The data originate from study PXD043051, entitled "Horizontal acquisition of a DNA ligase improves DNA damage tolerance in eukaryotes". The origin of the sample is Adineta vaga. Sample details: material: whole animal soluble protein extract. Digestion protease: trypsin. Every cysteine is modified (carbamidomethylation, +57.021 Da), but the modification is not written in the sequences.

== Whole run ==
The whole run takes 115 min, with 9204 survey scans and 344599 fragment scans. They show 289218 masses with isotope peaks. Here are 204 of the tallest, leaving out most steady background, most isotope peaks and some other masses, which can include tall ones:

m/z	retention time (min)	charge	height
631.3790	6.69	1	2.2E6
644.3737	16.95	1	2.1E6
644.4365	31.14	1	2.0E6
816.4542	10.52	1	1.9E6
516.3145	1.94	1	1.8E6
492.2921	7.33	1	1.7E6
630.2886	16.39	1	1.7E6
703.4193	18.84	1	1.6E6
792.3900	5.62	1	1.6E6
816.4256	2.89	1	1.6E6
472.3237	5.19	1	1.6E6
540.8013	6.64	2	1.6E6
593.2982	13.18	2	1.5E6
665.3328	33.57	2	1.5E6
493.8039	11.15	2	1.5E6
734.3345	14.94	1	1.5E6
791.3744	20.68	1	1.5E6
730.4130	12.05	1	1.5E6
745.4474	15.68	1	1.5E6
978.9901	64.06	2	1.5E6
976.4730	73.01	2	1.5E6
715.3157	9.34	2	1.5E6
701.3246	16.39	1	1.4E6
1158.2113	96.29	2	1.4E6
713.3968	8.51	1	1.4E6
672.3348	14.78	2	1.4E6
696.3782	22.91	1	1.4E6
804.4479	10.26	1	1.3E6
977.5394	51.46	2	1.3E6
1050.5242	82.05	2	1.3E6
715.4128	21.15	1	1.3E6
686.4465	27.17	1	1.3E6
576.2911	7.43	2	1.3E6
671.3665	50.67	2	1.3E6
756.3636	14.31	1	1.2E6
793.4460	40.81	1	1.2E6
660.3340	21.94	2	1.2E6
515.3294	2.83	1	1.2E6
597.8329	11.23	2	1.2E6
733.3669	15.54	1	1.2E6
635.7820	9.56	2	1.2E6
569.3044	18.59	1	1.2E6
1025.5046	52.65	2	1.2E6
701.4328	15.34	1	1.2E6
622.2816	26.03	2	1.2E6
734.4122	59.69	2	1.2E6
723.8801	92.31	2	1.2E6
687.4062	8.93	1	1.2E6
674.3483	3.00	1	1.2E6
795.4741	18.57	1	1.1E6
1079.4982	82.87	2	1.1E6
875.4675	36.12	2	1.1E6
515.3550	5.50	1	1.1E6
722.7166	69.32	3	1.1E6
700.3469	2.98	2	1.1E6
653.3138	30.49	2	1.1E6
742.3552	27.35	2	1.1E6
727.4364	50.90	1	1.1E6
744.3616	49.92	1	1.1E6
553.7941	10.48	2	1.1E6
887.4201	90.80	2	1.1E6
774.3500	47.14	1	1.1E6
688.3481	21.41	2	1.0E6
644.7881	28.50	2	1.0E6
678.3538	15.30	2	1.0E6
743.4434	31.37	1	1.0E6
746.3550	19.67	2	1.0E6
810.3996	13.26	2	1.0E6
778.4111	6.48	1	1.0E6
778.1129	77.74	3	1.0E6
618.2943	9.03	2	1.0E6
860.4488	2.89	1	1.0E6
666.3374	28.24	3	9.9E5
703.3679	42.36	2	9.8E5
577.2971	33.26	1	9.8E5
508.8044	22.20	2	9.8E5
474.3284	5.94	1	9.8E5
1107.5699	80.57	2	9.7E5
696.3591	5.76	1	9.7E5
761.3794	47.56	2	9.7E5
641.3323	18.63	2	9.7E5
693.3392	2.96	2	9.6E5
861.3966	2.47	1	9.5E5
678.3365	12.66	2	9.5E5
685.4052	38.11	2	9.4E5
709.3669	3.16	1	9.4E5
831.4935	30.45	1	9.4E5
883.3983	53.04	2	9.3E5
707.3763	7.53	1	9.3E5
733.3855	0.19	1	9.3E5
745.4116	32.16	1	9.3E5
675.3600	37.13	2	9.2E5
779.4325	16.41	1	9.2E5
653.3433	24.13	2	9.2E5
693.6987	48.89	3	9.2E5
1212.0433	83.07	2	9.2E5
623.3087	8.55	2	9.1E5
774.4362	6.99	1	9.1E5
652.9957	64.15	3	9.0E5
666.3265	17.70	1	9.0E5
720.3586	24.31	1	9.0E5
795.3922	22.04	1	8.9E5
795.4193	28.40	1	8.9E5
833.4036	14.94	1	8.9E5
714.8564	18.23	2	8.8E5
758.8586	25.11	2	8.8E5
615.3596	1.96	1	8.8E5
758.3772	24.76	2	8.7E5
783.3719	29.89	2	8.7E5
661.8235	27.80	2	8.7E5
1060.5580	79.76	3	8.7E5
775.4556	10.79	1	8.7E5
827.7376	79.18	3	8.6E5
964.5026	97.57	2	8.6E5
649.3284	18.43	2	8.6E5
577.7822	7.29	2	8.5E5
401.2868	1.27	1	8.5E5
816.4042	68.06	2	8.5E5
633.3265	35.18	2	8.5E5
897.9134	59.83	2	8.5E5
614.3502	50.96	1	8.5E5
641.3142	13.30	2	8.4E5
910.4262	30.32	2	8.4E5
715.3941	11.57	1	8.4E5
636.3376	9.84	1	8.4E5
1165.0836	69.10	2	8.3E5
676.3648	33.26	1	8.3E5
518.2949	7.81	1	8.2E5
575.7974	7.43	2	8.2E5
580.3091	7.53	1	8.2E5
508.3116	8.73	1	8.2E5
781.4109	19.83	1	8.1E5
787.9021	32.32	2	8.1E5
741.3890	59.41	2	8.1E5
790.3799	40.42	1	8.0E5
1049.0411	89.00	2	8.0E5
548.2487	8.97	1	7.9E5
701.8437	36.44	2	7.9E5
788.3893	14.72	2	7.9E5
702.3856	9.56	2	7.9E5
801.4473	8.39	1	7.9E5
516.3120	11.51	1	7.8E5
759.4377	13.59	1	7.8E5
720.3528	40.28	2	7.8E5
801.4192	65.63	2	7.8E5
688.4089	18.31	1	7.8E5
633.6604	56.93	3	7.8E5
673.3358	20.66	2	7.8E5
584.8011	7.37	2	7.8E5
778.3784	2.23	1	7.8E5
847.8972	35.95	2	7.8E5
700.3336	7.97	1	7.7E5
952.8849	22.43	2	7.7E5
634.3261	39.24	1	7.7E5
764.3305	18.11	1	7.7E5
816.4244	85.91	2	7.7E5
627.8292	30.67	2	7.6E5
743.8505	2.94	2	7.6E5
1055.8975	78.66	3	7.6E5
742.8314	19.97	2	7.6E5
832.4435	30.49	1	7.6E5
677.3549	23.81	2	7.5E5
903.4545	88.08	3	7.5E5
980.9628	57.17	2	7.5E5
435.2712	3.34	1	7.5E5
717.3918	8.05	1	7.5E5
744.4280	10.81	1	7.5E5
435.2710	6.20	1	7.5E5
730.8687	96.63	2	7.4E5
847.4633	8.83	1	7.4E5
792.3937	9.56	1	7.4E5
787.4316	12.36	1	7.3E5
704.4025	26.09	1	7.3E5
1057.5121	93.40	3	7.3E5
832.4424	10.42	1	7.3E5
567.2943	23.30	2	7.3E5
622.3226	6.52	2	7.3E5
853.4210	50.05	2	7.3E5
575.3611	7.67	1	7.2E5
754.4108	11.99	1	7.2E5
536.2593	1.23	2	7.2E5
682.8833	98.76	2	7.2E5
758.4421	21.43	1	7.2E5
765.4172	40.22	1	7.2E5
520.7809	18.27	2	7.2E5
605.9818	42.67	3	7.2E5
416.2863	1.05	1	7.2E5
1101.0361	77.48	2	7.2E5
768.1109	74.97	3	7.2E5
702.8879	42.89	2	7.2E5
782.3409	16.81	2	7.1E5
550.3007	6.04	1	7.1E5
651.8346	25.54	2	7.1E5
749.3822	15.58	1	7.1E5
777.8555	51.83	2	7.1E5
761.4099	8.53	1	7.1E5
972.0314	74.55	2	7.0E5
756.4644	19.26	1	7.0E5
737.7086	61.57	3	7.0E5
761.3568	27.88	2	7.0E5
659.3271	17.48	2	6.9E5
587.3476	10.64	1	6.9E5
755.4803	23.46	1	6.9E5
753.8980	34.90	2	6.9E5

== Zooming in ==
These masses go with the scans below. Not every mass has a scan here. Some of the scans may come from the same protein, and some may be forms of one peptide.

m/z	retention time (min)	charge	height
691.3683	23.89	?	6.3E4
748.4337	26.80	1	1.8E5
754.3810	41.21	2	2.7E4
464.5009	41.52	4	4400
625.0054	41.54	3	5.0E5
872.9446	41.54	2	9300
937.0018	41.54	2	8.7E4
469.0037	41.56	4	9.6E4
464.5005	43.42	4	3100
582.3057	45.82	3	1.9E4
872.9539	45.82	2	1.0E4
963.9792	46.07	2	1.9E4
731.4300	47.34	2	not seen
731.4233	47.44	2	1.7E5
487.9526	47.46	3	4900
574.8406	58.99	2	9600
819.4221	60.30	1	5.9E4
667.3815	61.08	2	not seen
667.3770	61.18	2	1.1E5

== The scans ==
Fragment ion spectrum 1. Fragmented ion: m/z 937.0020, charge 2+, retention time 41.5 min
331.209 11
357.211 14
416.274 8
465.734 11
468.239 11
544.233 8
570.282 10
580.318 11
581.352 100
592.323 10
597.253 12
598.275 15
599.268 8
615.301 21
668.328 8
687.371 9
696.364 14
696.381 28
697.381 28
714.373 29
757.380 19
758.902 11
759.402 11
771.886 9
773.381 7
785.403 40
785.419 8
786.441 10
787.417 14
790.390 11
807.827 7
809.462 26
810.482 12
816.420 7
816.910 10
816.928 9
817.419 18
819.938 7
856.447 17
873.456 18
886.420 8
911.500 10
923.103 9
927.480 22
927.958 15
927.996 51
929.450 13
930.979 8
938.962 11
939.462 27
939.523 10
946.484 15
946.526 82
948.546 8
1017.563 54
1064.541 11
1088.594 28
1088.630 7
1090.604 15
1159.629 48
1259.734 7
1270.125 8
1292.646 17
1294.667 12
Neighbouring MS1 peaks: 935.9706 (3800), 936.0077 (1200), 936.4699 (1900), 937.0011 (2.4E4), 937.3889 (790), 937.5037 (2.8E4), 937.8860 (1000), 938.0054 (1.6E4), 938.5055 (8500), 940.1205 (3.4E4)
Proposed peptide: KLDEEVAAAHLDHLGVR
Assignment confidence: 0.99
Other contenders: -
Protein: Adenosylhomocysteinase (XAT740_LOCUS36125, A0A815NZ15, Adineta ricciae)
Fragment assignments: y3 331.209; b3 357.211; b4-H2O 468.239; y11(2+) 580.318; y5 581.352; b5-NH3 598.275; b5 615.301; b6-H2O 696.364; y6 696.381; b6 714.373; y14(2+) 758.902; y14(2+)+i 759.402; b14(2+) 771.886; b7 785.403; y7 809.462; y15(2+) 816.420; y15(2+)+i 816.928; b8 856.447; b9 927.480; precursor-H2O(2+) 927.996; y8 946.526; y9 1017.563; b10 1064.541; y10 1088.594; y11 1159.629; b12 1292.646

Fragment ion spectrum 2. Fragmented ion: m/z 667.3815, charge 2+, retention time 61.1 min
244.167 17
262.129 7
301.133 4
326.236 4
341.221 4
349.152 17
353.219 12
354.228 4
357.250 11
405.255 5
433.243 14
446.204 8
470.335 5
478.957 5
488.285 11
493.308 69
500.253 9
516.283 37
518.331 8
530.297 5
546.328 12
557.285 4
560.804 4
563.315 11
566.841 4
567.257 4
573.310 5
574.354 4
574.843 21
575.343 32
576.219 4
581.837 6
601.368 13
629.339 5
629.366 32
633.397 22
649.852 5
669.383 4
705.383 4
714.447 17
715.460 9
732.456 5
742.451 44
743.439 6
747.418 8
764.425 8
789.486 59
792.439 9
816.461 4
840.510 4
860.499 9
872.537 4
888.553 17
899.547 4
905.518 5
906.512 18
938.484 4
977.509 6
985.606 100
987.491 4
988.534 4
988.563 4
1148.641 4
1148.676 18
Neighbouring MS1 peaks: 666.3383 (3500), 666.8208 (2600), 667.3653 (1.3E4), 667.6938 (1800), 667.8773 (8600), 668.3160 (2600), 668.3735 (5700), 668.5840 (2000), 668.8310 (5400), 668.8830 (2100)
Proposed peptide: GQYPVGVYILPK
Assignment confidence: 0.99
Other contenders: -
Protein: Adenosylhomocysteinase (XAT740_LOCUS36125, A0A815NZ15, Adineta ricciae)
Fragment assignments: y2 244.167; b3 349.152; int PVGV 353.219; y3 357.250; int GVYI 433.243; b4 446.204; y4 470.335; y9(2+) 493.308; int PVGVY 516.283; y10(2+) 574.843; int PVGVYI 629.366; y5 633.397; y6 732.456; y7 789.486; y8 888.553; b9 977.509; y9 985.606; y10 1148.676

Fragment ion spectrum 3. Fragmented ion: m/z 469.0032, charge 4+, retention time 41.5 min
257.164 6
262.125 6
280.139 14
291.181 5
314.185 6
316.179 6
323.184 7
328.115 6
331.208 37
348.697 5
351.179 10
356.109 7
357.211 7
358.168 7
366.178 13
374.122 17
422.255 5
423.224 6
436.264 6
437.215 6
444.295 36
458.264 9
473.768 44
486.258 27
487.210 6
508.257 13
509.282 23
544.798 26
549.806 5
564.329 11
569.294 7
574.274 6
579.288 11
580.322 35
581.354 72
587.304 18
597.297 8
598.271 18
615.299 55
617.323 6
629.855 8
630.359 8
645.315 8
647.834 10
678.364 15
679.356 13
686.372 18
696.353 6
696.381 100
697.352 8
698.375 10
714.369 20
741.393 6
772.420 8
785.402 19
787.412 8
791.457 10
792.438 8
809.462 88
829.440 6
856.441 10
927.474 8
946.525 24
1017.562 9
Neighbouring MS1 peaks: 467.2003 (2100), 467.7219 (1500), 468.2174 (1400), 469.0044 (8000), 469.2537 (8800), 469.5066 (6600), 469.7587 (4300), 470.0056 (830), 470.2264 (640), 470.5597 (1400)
Same neutral mass as scan 1, in a different charge state and at about the same time. The peaks in common include that scan's b9, y3, y5, y6, y7, y8, y9 and y11(2+).
Proposed peptide: KLDEEVAAAHLDHLGVR
Assignment confidence: 0.99
Other contenders: -
Protein: Adenosylhomocysteinase (XAT740_LOCUS36125, A0A815NZ15, Adineta ricciae)
Fragment assignments: y2-NH3 257.164; int AAH 280.139; y5(2+) 291.181; y3-NH3 314.185; y8(3+) 316.179; y3 331.208; y6(2+) 348.697; int AAAH 351.179; int DEE-H2O 356.109; b3 357.211; int HLD 366.178; int DEE 374.122; int AHLD 437.215; y4 444.295; a4 458.264; y8(2+) 473.768; b4 486.258; y9(2+) 509.282; y10(2+) 544.798; y5-NH3 564.329; y11(2+) 580.322; y5 581.354; a5 587.304; b5-H2O 597.297; b5-NH3 598.271; b5 615.299; y12(2+) 629.855; y12(2+)+i 630.359; y6-H2O 678.364; y6-NH3 679.356; a6 686.372; b6-H2O 696.353; y6 696.381; b6-NH3 697.352; b6 714.369; b7 785.402; y7-H2O 791.457; y7-NH3 792.438; y7 809.462; b8 856.441; b9 927.474; y8 946.525; y9 1017.562

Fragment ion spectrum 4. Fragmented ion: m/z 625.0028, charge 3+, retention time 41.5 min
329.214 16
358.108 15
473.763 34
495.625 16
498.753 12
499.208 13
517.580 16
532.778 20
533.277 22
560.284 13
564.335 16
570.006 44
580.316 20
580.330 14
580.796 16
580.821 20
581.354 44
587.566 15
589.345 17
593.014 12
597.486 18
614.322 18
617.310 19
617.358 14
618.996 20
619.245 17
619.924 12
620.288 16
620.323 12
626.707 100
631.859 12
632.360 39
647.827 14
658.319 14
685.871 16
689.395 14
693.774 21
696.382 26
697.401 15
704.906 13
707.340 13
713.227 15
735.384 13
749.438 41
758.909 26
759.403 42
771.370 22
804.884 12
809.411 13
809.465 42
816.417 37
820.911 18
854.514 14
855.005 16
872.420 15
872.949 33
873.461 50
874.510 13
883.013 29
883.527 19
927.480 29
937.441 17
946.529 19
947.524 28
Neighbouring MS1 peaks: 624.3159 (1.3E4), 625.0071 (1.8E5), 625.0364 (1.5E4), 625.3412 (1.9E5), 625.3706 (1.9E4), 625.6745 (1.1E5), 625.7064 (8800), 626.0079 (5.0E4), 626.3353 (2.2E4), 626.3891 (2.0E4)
The same neutral mass as scan 1, at another charge and at about the same time. Recurring here: scan 1's b9, y5, y6, y7, y8, y11(2+), y14(2+) and y15(2+).
Proposed peptide: KLDEEVAAAHLDHLGVR
Assignment confidence: 0.99
Other contenders: -
Protein: Adenosylhomocysteinase (XAT740_LOCUS36125, A0A815NZ15, Adineta ricciae)
Fragment assignments: a3 329.214; y8(2+) 473.763; b10(2+) 532.778; b10(2+)+i 533.277; y5-NH3 564.335; y11(2+) 580.316; b11-NH3(2+) 580.796; y11(2+)+i 580.821; y5 581.354; precursor-H2O(3+) 618.996; y13-NH3(2+) 685.871; y6 696.382; y14(2+) 758.909; y7 809.465; y15(2+) 816.417; y16(2+) 872.949; b9 927.480; y8 946.529

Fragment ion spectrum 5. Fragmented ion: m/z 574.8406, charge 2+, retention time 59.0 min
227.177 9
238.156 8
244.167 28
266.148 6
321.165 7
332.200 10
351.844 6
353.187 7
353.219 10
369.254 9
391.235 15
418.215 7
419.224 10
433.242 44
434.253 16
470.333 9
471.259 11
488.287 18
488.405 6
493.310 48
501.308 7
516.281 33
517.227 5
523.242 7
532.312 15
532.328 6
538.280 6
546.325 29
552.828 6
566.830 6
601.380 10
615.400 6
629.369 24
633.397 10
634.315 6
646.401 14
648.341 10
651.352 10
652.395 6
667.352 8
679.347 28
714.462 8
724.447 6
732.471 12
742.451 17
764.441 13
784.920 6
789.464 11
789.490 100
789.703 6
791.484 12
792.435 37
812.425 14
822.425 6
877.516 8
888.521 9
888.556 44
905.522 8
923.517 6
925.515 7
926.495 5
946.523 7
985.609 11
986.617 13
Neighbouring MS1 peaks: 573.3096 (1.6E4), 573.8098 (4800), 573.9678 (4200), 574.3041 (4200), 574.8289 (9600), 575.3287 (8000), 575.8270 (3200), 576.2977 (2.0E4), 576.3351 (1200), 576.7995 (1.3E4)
Compared with scan 2, the neutral mass is about 185.08 Da lighter. The peaks in common include scan 2's y2, y4, y5, y6, y7, y8, y9 and y9(2+). Moved by the same mass: scan 2's b9 to 792.435 (b7 here).
Proposed peptide: YPVGVYILPK
Assignment confidence: 0.99
Other contenders: -
Protein: Adenosylhomocysteinase (XAT740_LOCUS36125, A0A815NZ15, Adineta ricciae)
Fragment assignments: int IL 227.177; y2 244.167; a3 332.200; int PVGV 353.219; y4 470.333; a5 488.287; y9(2+) 493.310; b5 516.281; int PVGVYI 629.369; y5 633.397; a6 651.352; b6 679.347; y6 732.471; a7 764.441; y7 789.490; b7 792.435; a8 877.516; y8 888.556; b8 905.522; y9 985.609; y9+i 986.617

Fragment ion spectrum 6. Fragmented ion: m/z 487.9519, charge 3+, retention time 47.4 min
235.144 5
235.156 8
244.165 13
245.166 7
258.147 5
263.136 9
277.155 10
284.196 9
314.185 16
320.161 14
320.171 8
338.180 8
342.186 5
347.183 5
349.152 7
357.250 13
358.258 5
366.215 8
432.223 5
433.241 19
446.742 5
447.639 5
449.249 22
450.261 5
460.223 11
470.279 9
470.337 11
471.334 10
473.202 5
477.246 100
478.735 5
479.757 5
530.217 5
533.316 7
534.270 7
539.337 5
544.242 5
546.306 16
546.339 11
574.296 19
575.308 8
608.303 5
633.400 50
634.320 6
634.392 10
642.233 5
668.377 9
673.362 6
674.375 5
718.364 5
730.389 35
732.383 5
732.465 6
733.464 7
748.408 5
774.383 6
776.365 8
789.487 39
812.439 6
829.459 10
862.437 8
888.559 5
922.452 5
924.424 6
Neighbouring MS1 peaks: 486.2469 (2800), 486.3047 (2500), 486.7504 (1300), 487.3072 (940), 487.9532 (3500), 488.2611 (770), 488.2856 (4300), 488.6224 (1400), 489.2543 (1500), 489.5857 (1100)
Relative to scan 2, this peptide measures about 128.09 Da heavier. The peaks in common include scan 2's y2, y3, y4, y5, y6, y7 and y8. Moved by the same mass: that scan's b3 to 477.246 (b4 here), b4 to 574.296 (b5 here).
Proposed peptide: KGQYPVGVYILPK
Assignment confidence: 0.99
Other contenders: -
Protein: Adenosylhomocysteinase (XAT740_LOCUS36125, A0A815NZ15, Adineta ricciae)
Fragment assignments: y2 244.165; int YI 277.155; b3 314.185; int GVY 320.161; int GQY 349.152; y3 357.250; a4 449.249; b4-NH3 460.223; y4 470.337; b4 477.246; a5 546.306; b5 574.296; y5 633.400; b6 673.362; b7 730.389; y6 732.465; y7 789.487; b8-NH3 812.439; b8 829.459; y8 888.559

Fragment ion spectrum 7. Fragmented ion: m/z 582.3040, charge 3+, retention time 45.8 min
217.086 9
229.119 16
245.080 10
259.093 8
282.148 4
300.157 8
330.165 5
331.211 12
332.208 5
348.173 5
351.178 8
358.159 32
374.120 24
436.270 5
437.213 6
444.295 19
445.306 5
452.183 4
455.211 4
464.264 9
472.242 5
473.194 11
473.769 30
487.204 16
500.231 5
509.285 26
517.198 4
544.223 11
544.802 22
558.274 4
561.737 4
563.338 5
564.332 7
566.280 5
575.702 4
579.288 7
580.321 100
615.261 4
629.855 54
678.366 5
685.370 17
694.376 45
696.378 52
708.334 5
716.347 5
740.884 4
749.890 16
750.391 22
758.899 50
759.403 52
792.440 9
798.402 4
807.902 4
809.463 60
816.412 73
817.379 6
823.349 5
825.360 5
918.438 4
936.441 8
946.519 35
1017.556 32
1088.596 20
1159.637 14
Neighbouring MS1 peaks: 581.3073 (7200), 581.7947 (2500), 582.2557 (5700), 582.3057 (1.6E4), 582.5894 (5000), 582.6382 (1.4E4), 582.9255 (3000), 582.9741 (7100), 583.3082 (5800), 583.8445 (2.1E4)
Against scan 3, this peptide measures about 128.09 Da lighter. The peaks in common include that scan's y7, y8, y8(2+), y9, y9(2+), y10(2+), y11(2+) and y12(2+). Moved by the same mass: that scan's b3 to 229.119 (b2 here), b4 to 358.159 (b3 here), b5 to 487.204 (b4 here).
Proposed peptide: LDEEVAAAHLDHLGVR
Assignment confidence: 0.99
Other contenders: -
Protein: Adenosylhomocysteinase (XAT740_LOCUS36125, A0A815NZ15, Adineta ricciae)
Fragment assignments: b2 229.119; int EE 259.093; int EVA 300.157; a3 330.165; y3 331.211; int AAAH 351.178; b3 358.159; int DEE 374.120; int AHLD 437.213; y4 444.295; y8(2+) 473.769; b4 487.204; y9(2+) 509.285; y10(2+) 544.802; y5-NH3 564.332; y11(2+) 580.321; y12(2+) 629.855; y6-H2O 678.366; y13-H2O(2+) 685.370; y13(2+) 694.376; y6 696.378; y14-H2O(2+) 749.890; y14-NH3(2+) 750.391; y14(2+) 758.899; y14(2+)+i 759.403; y7-NH3 792.440; y15-NH3(2+) 807.902; y7 809.463; y15(2+) 816.412; b9-H2O 918.438; b9 936.441; y8 946.519; y9 1017.556; y10 1088.596; y11 1159.637

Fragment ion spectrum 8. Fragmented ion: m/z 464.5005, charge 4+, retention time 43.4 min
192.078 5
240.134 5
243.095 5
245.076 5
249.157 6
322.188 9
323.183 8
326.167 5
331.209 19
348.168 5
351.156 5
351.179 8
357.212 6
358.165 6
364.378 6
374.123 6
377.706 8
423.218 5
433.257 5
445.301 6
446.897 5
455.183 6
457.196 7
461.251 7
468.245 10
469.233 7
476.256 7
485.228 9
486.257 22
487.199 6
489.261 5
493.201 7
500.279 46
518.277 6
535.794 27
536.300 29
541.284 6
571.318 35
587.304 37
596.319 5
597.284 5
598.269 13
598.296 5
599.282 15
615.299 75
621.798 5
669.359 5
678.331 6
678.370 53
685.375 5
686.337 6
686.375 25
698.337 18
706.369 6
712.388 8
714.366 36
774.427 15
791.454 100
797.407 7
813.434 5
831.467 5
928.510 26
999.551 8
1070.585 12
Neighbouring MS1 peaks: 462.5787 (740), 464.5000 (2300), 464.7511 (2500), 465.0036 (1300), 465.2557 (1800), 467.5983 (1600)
Relative to scan 3, this peptide measures about 18.01 Da lighter. Shared peaks include scan 3's b3, b4, b5, b6 and y3. Shifted by that mass, divided by the ion's charge: that scan's y6 to 678.370, y7 to 791.454, y8 to 928.510, y9 to 999.551, y9(2+) to 500.279.
Proposed peptide: KLDEEVAAAHLD[Dehydrated]HLGVR
Assignment confidence: 0.85
Other contenders: -
Protein: Adenosylhomocysteinase (XAT740_LOCUS36125, A0A815NZ15, Adineta ricciae)
Fragment assignments: int DE 245.076; int AHL 322.188; y3 331.209; int HLD[Dehydrated] 348.168; int AAAH 351.179; b3 357.212; int LDE 358.165; int DEE 374.123; int LD[Dehydrated]HL 461.251; b4-H2O 468.245; b4-NH3 469.233; int HLD[Dehydrated]H 485.228; b4 486.257; y9(2+) 500.279; y10(2+) 535.794; y10(2+)+i 536.300; y11(2+) 571.318; a5 587.304; b5-H2O 597.284; b5-NH3 598.269; b5 615.299; y6 678.370; y13(2+) 685.375; a6 686.375; b6 714.366; y7-NH3 774.427; y7 791.454; y8 928.510; y9 999.551; y10 1070.585

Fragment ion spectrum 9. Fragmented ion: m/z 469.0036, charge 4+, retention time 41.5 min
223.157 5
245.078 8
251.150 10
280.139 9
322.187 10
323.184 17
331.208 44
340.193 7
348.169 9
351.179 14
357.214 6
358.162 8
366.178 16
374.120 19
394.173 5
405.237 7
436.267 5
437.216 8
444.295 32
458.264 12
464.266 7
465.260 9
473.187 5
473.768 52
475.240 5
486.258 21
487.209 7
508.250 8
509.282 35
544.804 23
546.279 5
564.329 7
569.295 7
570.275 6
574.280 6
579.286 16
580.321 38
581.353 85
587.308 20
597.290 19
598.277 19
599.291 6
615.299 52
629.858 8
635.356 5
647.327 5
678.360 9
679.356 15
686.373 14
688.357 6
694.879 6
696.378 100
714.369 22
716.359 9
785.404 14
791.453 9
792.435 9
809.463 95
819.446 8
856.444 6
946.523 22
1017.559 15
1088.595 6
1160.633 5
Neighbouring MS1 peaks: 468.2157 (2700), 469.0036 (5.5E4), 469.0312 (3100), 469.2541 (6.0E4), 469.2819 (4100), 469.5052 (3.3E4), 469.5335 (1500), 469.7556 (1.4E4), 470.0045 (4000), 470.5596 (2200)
Same neutral mass as scan 4, in a different charge state and at about the same time. The peaks in common include scan 4's y5, y6, y7, y8, y8(2+) and y11(2+).
Proposed peptide: KLDEEVAAAHLDHLGVR
Assignment confidence: 0.99
Other contenders: -
Protein: Adenosylhomocysteinase (XAT740_LOCUS36125, A0A815NZ15, Adineta ricciae)
Fragment assignments: int HL-CO 223.157; int DE 245.078; int HL 251.150; int AAH 280.139; int AHL 322.187; y3 331.208; int AAAH 351.179; b3 357.214; int LDE 358.162; int HLD 366.178; int DEE 374.120; y7(2+) 405.237; int AHLD 437.216; y4 444.295; a4 458.264; int DEEV 473.187; y8(2+) 473.768; b4 486.258; y9(2+) 509.282; y10(2+) 544.804; y5-NH3 564.329; y11(2+) 580.321; y5 581.353; a5 587.308; b5-H2O 597.290; b5-NH3 598.277; b5 615.299; y12(2+) 629.858; y6-NH3 679.356; a6 686.373; y6 696.378; b6 714.369; b7 785.404; y7-H2O 791.453; y7-NH3 792.435; y7 809.463; b8 856.444; y8 946.523; y9 1017.559; y10 1088.595

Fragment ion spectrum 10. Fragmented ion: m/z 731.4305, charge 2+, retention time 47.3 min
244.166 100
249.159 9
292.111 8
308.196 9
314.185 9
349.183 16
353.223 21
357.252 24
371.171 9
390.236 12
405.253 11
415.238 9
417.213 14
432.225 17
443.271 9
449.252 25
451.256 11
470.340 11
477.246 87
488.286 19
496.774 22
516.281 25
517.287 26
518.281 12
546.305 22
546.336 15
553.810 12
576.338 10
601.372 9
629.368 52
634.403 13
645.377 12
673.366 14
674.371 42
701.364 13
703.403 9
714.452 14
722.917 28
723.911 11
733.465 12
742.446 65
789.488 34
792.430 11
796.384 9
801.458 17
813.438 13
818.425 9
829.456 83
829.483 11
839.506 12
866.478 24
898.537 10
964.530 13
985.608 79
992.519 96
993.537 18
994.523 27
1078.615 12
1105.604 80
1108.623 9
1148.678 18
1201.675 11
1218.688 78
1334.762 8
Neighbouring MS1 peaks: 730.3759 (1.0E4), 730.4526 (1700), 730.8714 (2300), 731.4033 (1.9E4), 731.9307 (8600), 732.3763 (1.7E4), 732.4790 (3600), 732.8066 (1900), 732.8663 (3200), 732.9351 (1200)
The same neutral mass as scan 6, in a different charge state and at about the same time. Recurring here: scan 6's b3, b4, b6, b8, y2, y3, y4 and y7.
Proposed peptide: KGQYPVGVYILPK
Assignment confidence: 0.99
Other contenders: -
Protein: Adenosylhomocysteinase (XAT740_LOCUS36125, A0A815NZ15, Adineta ricciae)
Fragment assignments: y2 244.166; b3 314.185; y3 357.252; int YPVG 417.213; a4 449.252; y4 470.340; b4 477.246; int PVGVY 516.281; int PVGVYI 629.368; b6 673.366; precursor-NH3(2+) 722.917; y7 789.488; a8 801.458; b8 829.456; a9 964.530; y9 985.608; b9 992.519; b10 1105.604; y10 1148.678; b11-NH3 1201.675; b11 1218.688

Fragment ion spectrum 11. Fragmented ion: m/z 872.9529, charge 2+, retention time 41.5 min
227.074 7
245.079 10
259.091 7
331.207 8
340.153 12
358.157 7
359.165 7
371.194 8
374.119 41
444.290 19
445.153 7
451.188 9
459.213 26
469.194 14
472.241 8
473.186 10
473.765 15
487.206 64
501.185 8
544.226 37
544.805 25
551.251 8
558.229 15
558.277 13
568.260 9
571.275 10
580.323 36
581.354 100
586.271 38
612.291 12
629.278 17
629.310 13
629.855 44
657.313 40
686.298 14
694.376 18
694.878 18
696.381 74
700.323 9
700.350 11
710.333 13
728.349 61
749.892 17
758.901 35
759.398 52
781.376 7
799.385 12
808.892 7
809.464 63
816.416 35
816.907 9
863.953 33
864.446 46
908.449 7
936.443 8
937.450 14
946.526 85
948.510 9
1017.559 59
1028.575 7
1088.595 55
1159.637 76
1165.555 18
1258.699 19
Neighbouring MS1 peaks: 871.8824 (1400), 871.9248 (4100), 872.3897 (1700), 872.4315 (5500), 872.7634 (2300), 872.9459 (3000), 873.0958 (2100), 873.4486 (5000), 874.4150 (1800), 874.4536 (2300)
The same neutral mass as scan 7, at another charge, but 4 min earlier. Shared peaks include that scan's y10, y10(2+), y11, y11(2+), y12(2+), y13(2+), y14(2+) and y15(2+).
Proposed peptide: LDEEVAAAHLDHLGVR
Assignment confidence: 0.99
Other contenders: -
Protein: Adenosylhomocysteinase (XAT740_LOCUS36125, A0A815NZ15, Adineta ricciae)
Fragment assignments: int DE 245.079; int EE 259.091; y3 331.207; b3-H2O 340.153; b3 358.157; int EVAA 371.194; int DEE 374.119; y4 444.290; b4-H2O 469.194; int DEEV 473.186; y8(2+) 473.765; b4 487.206; y10(2+) 544.805; a5 558.277; b5-H2O 568.260; y11(2+) 580.323; y5 581.354; b5 586.271; y12(2+) 629.855; b6 657.313; y13(2+) 694.376; y13(2+)+i 694.878; y6 696.381; a7 700.350; b7-H2O 710.333; b7 728.349; y14-H2O(2+) 749.892; y14(2+) 758.901; y14(2+)+i 759.398; b8-H2O 781.376; b8 799.385; y7 809.464; y15(2+) 816.416; precursor-H2O(2+) 863.953; precursor-NH3(2+) 864.446; a9 908.449; b9 936.443; y8 946.526; y9 1017.559; y10 1088.595; y11 1159.637; y12 1258.699

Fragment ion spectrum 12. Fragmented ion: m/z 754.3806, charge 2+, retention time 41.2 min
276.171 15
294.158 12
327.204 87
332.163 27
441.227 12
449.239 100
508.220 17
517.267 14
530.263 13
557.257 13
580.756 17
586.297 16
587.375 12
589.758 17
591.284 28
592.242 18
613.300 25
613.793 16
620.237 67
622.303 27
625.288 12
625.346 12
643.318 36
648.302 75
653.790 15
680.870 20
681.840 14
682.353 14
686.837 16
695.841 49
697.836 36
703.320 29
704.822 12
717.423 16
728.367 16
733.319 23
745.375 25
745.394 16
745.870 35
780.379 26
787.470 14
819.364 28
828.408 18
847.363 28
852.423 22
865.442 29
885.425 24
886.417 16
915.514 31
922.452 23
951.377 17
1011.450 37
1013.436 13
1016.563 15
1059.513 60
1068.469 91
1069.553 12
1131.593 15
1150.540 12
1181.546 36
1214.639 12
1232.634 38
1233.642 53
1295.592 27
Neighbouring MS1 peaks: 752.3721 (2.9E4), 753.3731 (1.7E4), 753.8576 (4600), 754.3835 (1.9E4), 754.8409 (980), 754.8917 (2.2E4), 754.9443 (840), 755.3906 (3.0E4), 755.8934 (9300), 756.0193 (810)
Proposed peptide: LVNLGCAHGHPSFV
Assignment confidence: 0.99
Other contenders: -
Protein: Adenosylhomocysteinase (XAT740_LOCUS36125, A0A815NZ15, Adineta ricciae)
Fragment assignments: b3 327.204; int PSF 332.163; y4 449.239; b10(2+) 530.263; y5 586.297; y11(2+) 591.284; b12-H2O(2+) 613.300; b12-NH3(2+) 613.793; b12(2+) 622.303; y6 643.318; y12(2+) 648.302; b13-H2O(2+) 686.837; b13(2+) 695.841; y13(2+) 697.836; b7 728.367; precursor-H2O(2+) 745.375; precursor-NH3(2+) 745.870; y7 780.379; b8 865.442; b9 922.452; y9 1011.450; b10 1059.513; y10 1068.469; y11 1181.546; y12 1295.592

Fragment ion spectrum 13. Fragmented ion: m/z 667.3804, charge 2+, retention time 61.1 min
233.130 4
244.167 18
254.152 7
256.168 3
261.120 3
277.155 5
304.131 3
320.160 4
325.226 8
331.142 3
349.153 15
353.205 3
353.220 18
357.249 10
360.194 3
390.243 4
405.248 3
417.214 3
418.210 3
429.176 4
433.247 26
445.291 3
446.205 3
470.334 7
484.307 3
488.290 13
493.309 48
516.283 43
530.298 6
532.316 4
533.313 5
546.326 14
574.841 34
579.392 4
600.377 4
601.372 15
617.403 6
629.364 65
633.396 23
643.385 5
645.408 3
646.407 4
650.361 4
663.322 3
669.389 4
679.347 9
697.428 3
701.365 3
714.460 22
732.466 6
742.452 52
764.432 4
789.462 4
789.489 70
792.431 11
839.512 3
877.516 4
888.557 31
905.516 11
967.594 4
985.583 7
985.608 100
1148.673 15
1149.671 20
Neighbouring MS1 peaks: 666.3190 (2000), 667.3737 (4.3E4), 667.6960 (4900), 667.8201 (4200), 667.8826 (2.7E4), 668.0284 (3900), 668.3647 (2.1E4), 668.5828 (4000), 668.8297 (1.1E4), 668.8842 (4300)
Same precursor as scan 2 and at about the same time. Shared peaks include scan 2's y5, y6, y7, y8, y9, y9(2+), y10 and y10(2+).
Proposed peptide: GQYPVGVYILPK
Assignment confidence: 0.99
Other contenders: -
Protein: Adenosylhomocysteinase (XAT740_LOCUS36125, A0A815NZ15, Adineta ricciae)
Fragment assignments: y2 244.167; int PVG 254.152; int VGV 256.168; int YI 277.155; int GVY 320.160; b3-H2O 331.142; b3 349.153; int PVGV 353.220; y3 357.249; int YPV 360.194; int YPVG 417.214; a4 418.210; b4-NH3 429.176; int GVYI 433.247; b4 446.205; y4 470.334; y9(2+) 493.309; int PVGVY 516.283; y10(2+) 574.841; int PVGVYI 629.364; y5 633.396; b7 701.365; y6 732.466; y7 789.489; y8 888.557; y9 985.608; y10 1148.673; y10+i 1149.671

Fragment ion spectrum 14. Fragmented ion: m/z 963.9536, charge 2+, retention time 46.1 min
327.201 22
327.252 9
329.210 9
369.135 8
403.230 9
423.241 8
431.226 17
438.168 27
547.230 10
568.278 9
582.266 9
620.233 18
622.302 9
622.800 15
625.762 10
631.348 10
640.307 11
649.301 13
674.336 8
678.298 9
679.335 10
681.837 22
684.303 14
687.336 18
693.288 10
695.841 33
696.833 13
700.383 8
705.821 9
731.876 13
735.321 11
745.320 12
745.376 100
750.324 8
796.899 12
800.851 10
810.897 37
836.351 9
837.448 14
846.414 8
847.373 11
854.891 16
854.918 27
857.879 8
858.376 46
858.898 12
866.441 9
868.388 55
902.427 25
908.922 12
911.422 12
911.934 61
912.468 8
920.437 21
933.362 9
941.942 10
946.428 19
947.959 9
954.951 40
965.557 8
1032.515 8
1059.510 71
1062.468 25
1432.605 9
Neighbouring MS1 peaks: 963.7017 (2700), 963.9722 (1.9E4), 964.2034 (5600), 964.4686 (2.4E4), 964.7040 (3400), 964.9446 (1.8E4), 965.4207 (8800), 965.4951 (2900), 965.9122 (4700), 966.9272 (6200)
Against scan 12, this peptide measures about 419.15 Da heavier. The peaks in common include scan 12's b3, b10, b12(2+) and b13(2+). Shifted by that mass, divided by the ion's charge: that scan's y4 to 868.388 (y8 here), y6 to 1062.468 (y10 here), y11(2+) to 800.851 (y15(2+) here), y12(2+) to 857.879 (y16(2+) here).
Proposed peptide: LVNLGCAHGHPSFVMSNS
Assignment confidence: 0.99
Other contenders: -
Protein: Adenosylhomocysteinase (XAT740_LOCUS36125, A0A815NZ15, Adineta ricciae)
Fragment assignments: b3 327.201; int CAH 369.135; int PSFV 431.226; y4 438.168; b12(2+) 622.302; b6-NH3 640.307; int PSFVMS 649.301; y6 684.303; b13-NH3(2+) 687.336; b13(2+) 695.841; b14(2+) 745.376; y15(2+) 800.851; b15(2+) 810.897; y16(2+) 857.879; y8 868.388; b17-H2O(2+) 902.427; b17(2+) 911.422; precursor-H2O(2+) 954.951; b10 1059.510; y10 1062.468

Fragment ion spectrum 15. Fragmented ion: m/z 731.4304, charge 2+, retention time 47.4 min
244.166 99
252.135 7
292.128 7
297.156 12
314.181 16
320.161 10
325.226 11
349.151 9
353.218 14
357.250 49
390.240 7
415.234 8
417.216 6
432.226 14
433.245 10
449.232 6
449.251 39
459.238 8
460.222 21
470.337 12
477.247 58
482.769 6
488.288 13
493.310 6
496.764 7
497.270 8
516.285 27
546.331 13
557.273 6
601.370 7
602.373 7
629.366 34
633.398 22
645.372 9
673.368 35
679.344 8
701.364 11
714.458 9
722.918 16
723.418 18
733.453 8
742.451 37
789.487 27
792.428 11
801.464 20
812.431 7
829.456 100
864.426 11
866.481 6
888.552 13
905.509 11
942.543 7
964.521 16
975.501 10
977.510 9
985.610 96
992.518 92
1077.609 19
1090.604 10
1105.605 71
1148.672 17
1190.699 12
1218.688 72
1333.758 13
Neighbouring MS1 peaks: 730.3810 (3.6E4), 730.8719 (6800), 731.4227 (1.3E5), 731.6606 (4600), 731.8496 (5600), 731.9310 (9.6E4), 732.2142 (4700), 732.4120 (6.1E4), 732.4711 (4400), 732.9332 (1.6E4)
The same precursor as scan 10 and at about the same time. The peaks in common include scan 10's b10, b11, y2, y3, y4, y7, y9 and y10.
Proposed peptide: KGQYPVGVYILPK
Assignment confidence: 0.99
Other contenders: -
Protein: Adenosylhomocysteinase (XAT740_LOCUS36125, A0A815NZ15, Adineta ricciae)
Fragment assignments: y2 244.166; int QY 292.128; b3-NH3 297.156; b3 314.181; int GVY 320.161; int GQY 349.151; int PVGV 353.218; y3 357.250; int YIL 390.240; b8(2+) 415.234; int YPVG 417.216; int GVYI 433.245; a4 449.251; b4-H2O 459.238; b4-NH3 460.222; y4 470.337; b4 477.247; y9(2+) 493.310; b9(2+) 496.764; b9(2+)+i 497.270; int PVGVY 516.285; b5-NH3 557.273; int PVGVYI 629.366; y5 633.398; a6 645.372; b6 673.368; precursor-NH3(2+) 722.918; precursor-NH3(2+)+i 723.418; y7 789.487; a8 801.464; b8-NH3 812.431; b8 829.456; y8 888.552; a9 964.521; b9-NH3 975.501; y9 985.610; b9 992.518; a10 1077.609; b10 1105.605; y10 1148.672; a11 1190.699; b11 1218.688; y12 1333.758

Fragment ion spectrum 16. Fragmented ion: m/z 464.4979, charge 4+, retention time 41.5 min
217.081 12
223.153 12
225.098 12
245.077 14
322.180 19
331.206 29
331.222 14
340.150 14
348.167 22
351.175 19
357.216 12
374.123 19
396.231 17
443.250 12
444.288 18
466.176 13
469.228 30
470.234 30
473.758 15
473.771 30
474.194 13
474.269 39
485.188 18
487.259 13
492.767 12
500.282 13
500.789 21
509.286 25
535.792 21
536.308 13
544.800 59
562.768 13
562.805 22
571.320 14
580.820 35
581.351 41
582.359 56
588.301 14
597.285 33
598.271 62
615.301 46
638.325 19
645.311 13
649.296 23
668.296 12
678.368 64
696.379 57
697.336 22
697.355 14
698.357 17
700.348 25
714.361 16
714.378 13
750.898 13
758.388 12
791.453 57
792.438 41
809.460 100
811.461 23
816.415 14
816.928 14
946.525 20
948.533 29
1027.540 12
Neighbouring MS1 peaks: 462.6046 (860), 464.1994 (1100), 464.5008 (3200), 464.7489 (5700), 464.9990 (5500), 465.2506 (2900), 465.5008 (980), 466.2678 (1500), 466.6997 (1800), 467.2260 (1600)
Proposed peptide: none found

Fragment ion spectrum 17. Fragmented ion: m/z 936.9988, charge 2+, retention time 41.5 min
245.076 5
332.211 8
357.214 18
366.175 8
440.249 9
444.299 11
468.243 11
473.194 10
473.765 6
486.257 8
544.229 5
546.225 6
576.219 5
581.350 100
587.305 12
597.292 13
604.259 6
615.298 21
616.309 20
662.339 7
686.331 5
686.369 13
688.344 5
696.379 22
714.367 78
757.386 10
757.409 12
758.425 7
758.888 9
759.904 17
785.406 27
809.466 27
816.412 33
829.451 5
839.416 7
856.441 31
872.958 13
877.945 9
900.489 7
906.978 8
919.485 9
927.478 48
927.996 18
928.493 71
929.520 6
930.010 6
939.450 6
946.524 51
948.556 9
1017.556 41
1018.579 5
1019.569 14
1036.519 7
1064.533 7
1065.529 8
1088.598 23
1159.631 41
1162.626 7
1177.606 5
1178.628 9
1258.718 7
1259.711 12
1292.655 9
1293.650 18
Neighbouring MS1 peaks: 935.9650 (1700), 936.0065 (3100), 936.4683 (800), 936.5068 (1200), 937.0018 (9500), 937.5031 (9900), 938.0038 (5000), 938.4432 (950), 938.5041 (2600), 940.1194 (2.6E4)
Same neutral mass as scan 3, at another charge and at about the same time. Shared peaks include scan 3's b9, y4, y5, y6, y7, y8, y8(2+) and y9.
Proposed peptide: KLDEEVAAAHLDHLGVR
Assignment confidence: 0.99
Other contenders: -
Protein: Adenosylhomocysteinase (XAT740_LOCUS36125, A0A815NZ15, Adineta ricciae)
Fragment assignments: int DE 245.076; b3 357.214; int HLD 366.175; y4 444.299; b4-H2O 468.243; y8(2+) 473.765; b4 486.257; y5 581.350; a5 587.305; b5-H2O 597.292; b5 615.298; a6 686.369; y6 696.379; b6 714.367; a7 757.409; y14(2+) 758.888; b7 785.406; y7 809.466; y15(2+) 816.412; b8-NH3 839.416; b8 856.441; y16(2+) 872.958; b9 927.478; precursor-H2O(2+) 927.996; precursor-NH3(2+) 928.493; y8 946.524; y9 1017.556; b10 1064.533; b10+i 1065.529; y10 1088.598; y11 1159.631; b11 1177.606; y12 1258.718; b12 1292.655

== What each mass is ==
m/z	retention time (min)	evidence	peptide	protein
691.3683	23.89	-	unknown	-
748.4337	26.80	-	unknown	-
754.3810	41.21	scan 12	LVNLGCAHGHPSFV	Adenosylhomocysteinase (A0A815NZ15)
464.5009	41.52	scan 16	unknown	-
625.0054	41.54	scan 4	KLDEEVAAAHLDHLGVR	Adenosylhomocysteinase (A0A815NZ15)
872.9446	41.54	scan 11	LDEEVAAAHLDHLGVR	Adenosylhomocysteinase (A0A815NZ15)
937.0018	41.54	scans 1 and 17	KLDEEVAAAHLDHLGVR	Adenosylhomocysteinase (A0A815NZ15)
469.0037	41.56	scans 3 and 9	KLDEEVAAAHLDHLGVR	Adenosylhomocysteinase (A0A815NZ15)
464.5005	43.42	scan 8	KLDEEVAAAHLD[Dehydrated]HLGVR	Adenosylhomocysteinase (A0A815NZ15)
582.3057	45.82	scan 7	LDEEVAAAHLDHLGVR	Adenosylhomocysteinase (A0A815NZ15)
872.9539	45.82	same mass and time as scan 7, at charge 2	LDEEVAAAHLDHLGVR	Adenosylhomocysteinase (A0A815NZ15)
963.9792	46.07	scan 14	LVNLGCAHGHPSFVMSNS	Adenosylhomocysteinase (A0A815NZ15)
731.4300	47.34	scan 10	KGQYPVGVYILPK	Adenosylhomocysteinase (A0A815NZ15)
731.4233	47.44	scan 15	KGQYPVGVYILPK	Adenosylhomocysteinase (A0A815NZ15)
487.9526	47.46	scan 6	KGQYPVGVYILPK	Adenosylhomocysteinase (A0A815NZ15)
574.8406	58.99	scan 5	YPVGVYILPK	Adenosylhomocysteinase (A0A815NZ15)
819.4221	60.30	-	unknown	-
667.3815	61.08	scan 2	GQYPVGVYILPK	Adenosylhomocysteinase (A0A815NZ15)
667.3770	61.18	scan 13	GQYPVGVYILPK	Adenosylhomocysteinase (A0A815NZ15)

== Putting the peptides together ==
- Scans 1, 2, 3, 4, 5, 6, 7, 8, 9, 10, 11, 12, 13, 14, 15 and 17: 7 peptides of Adenosylhomocysteinase (XAT740_LOCUS36125, A0A815NZ15, Adineta ricciae). These scans cover residues 350-367 and 382-411 of its 438 residues.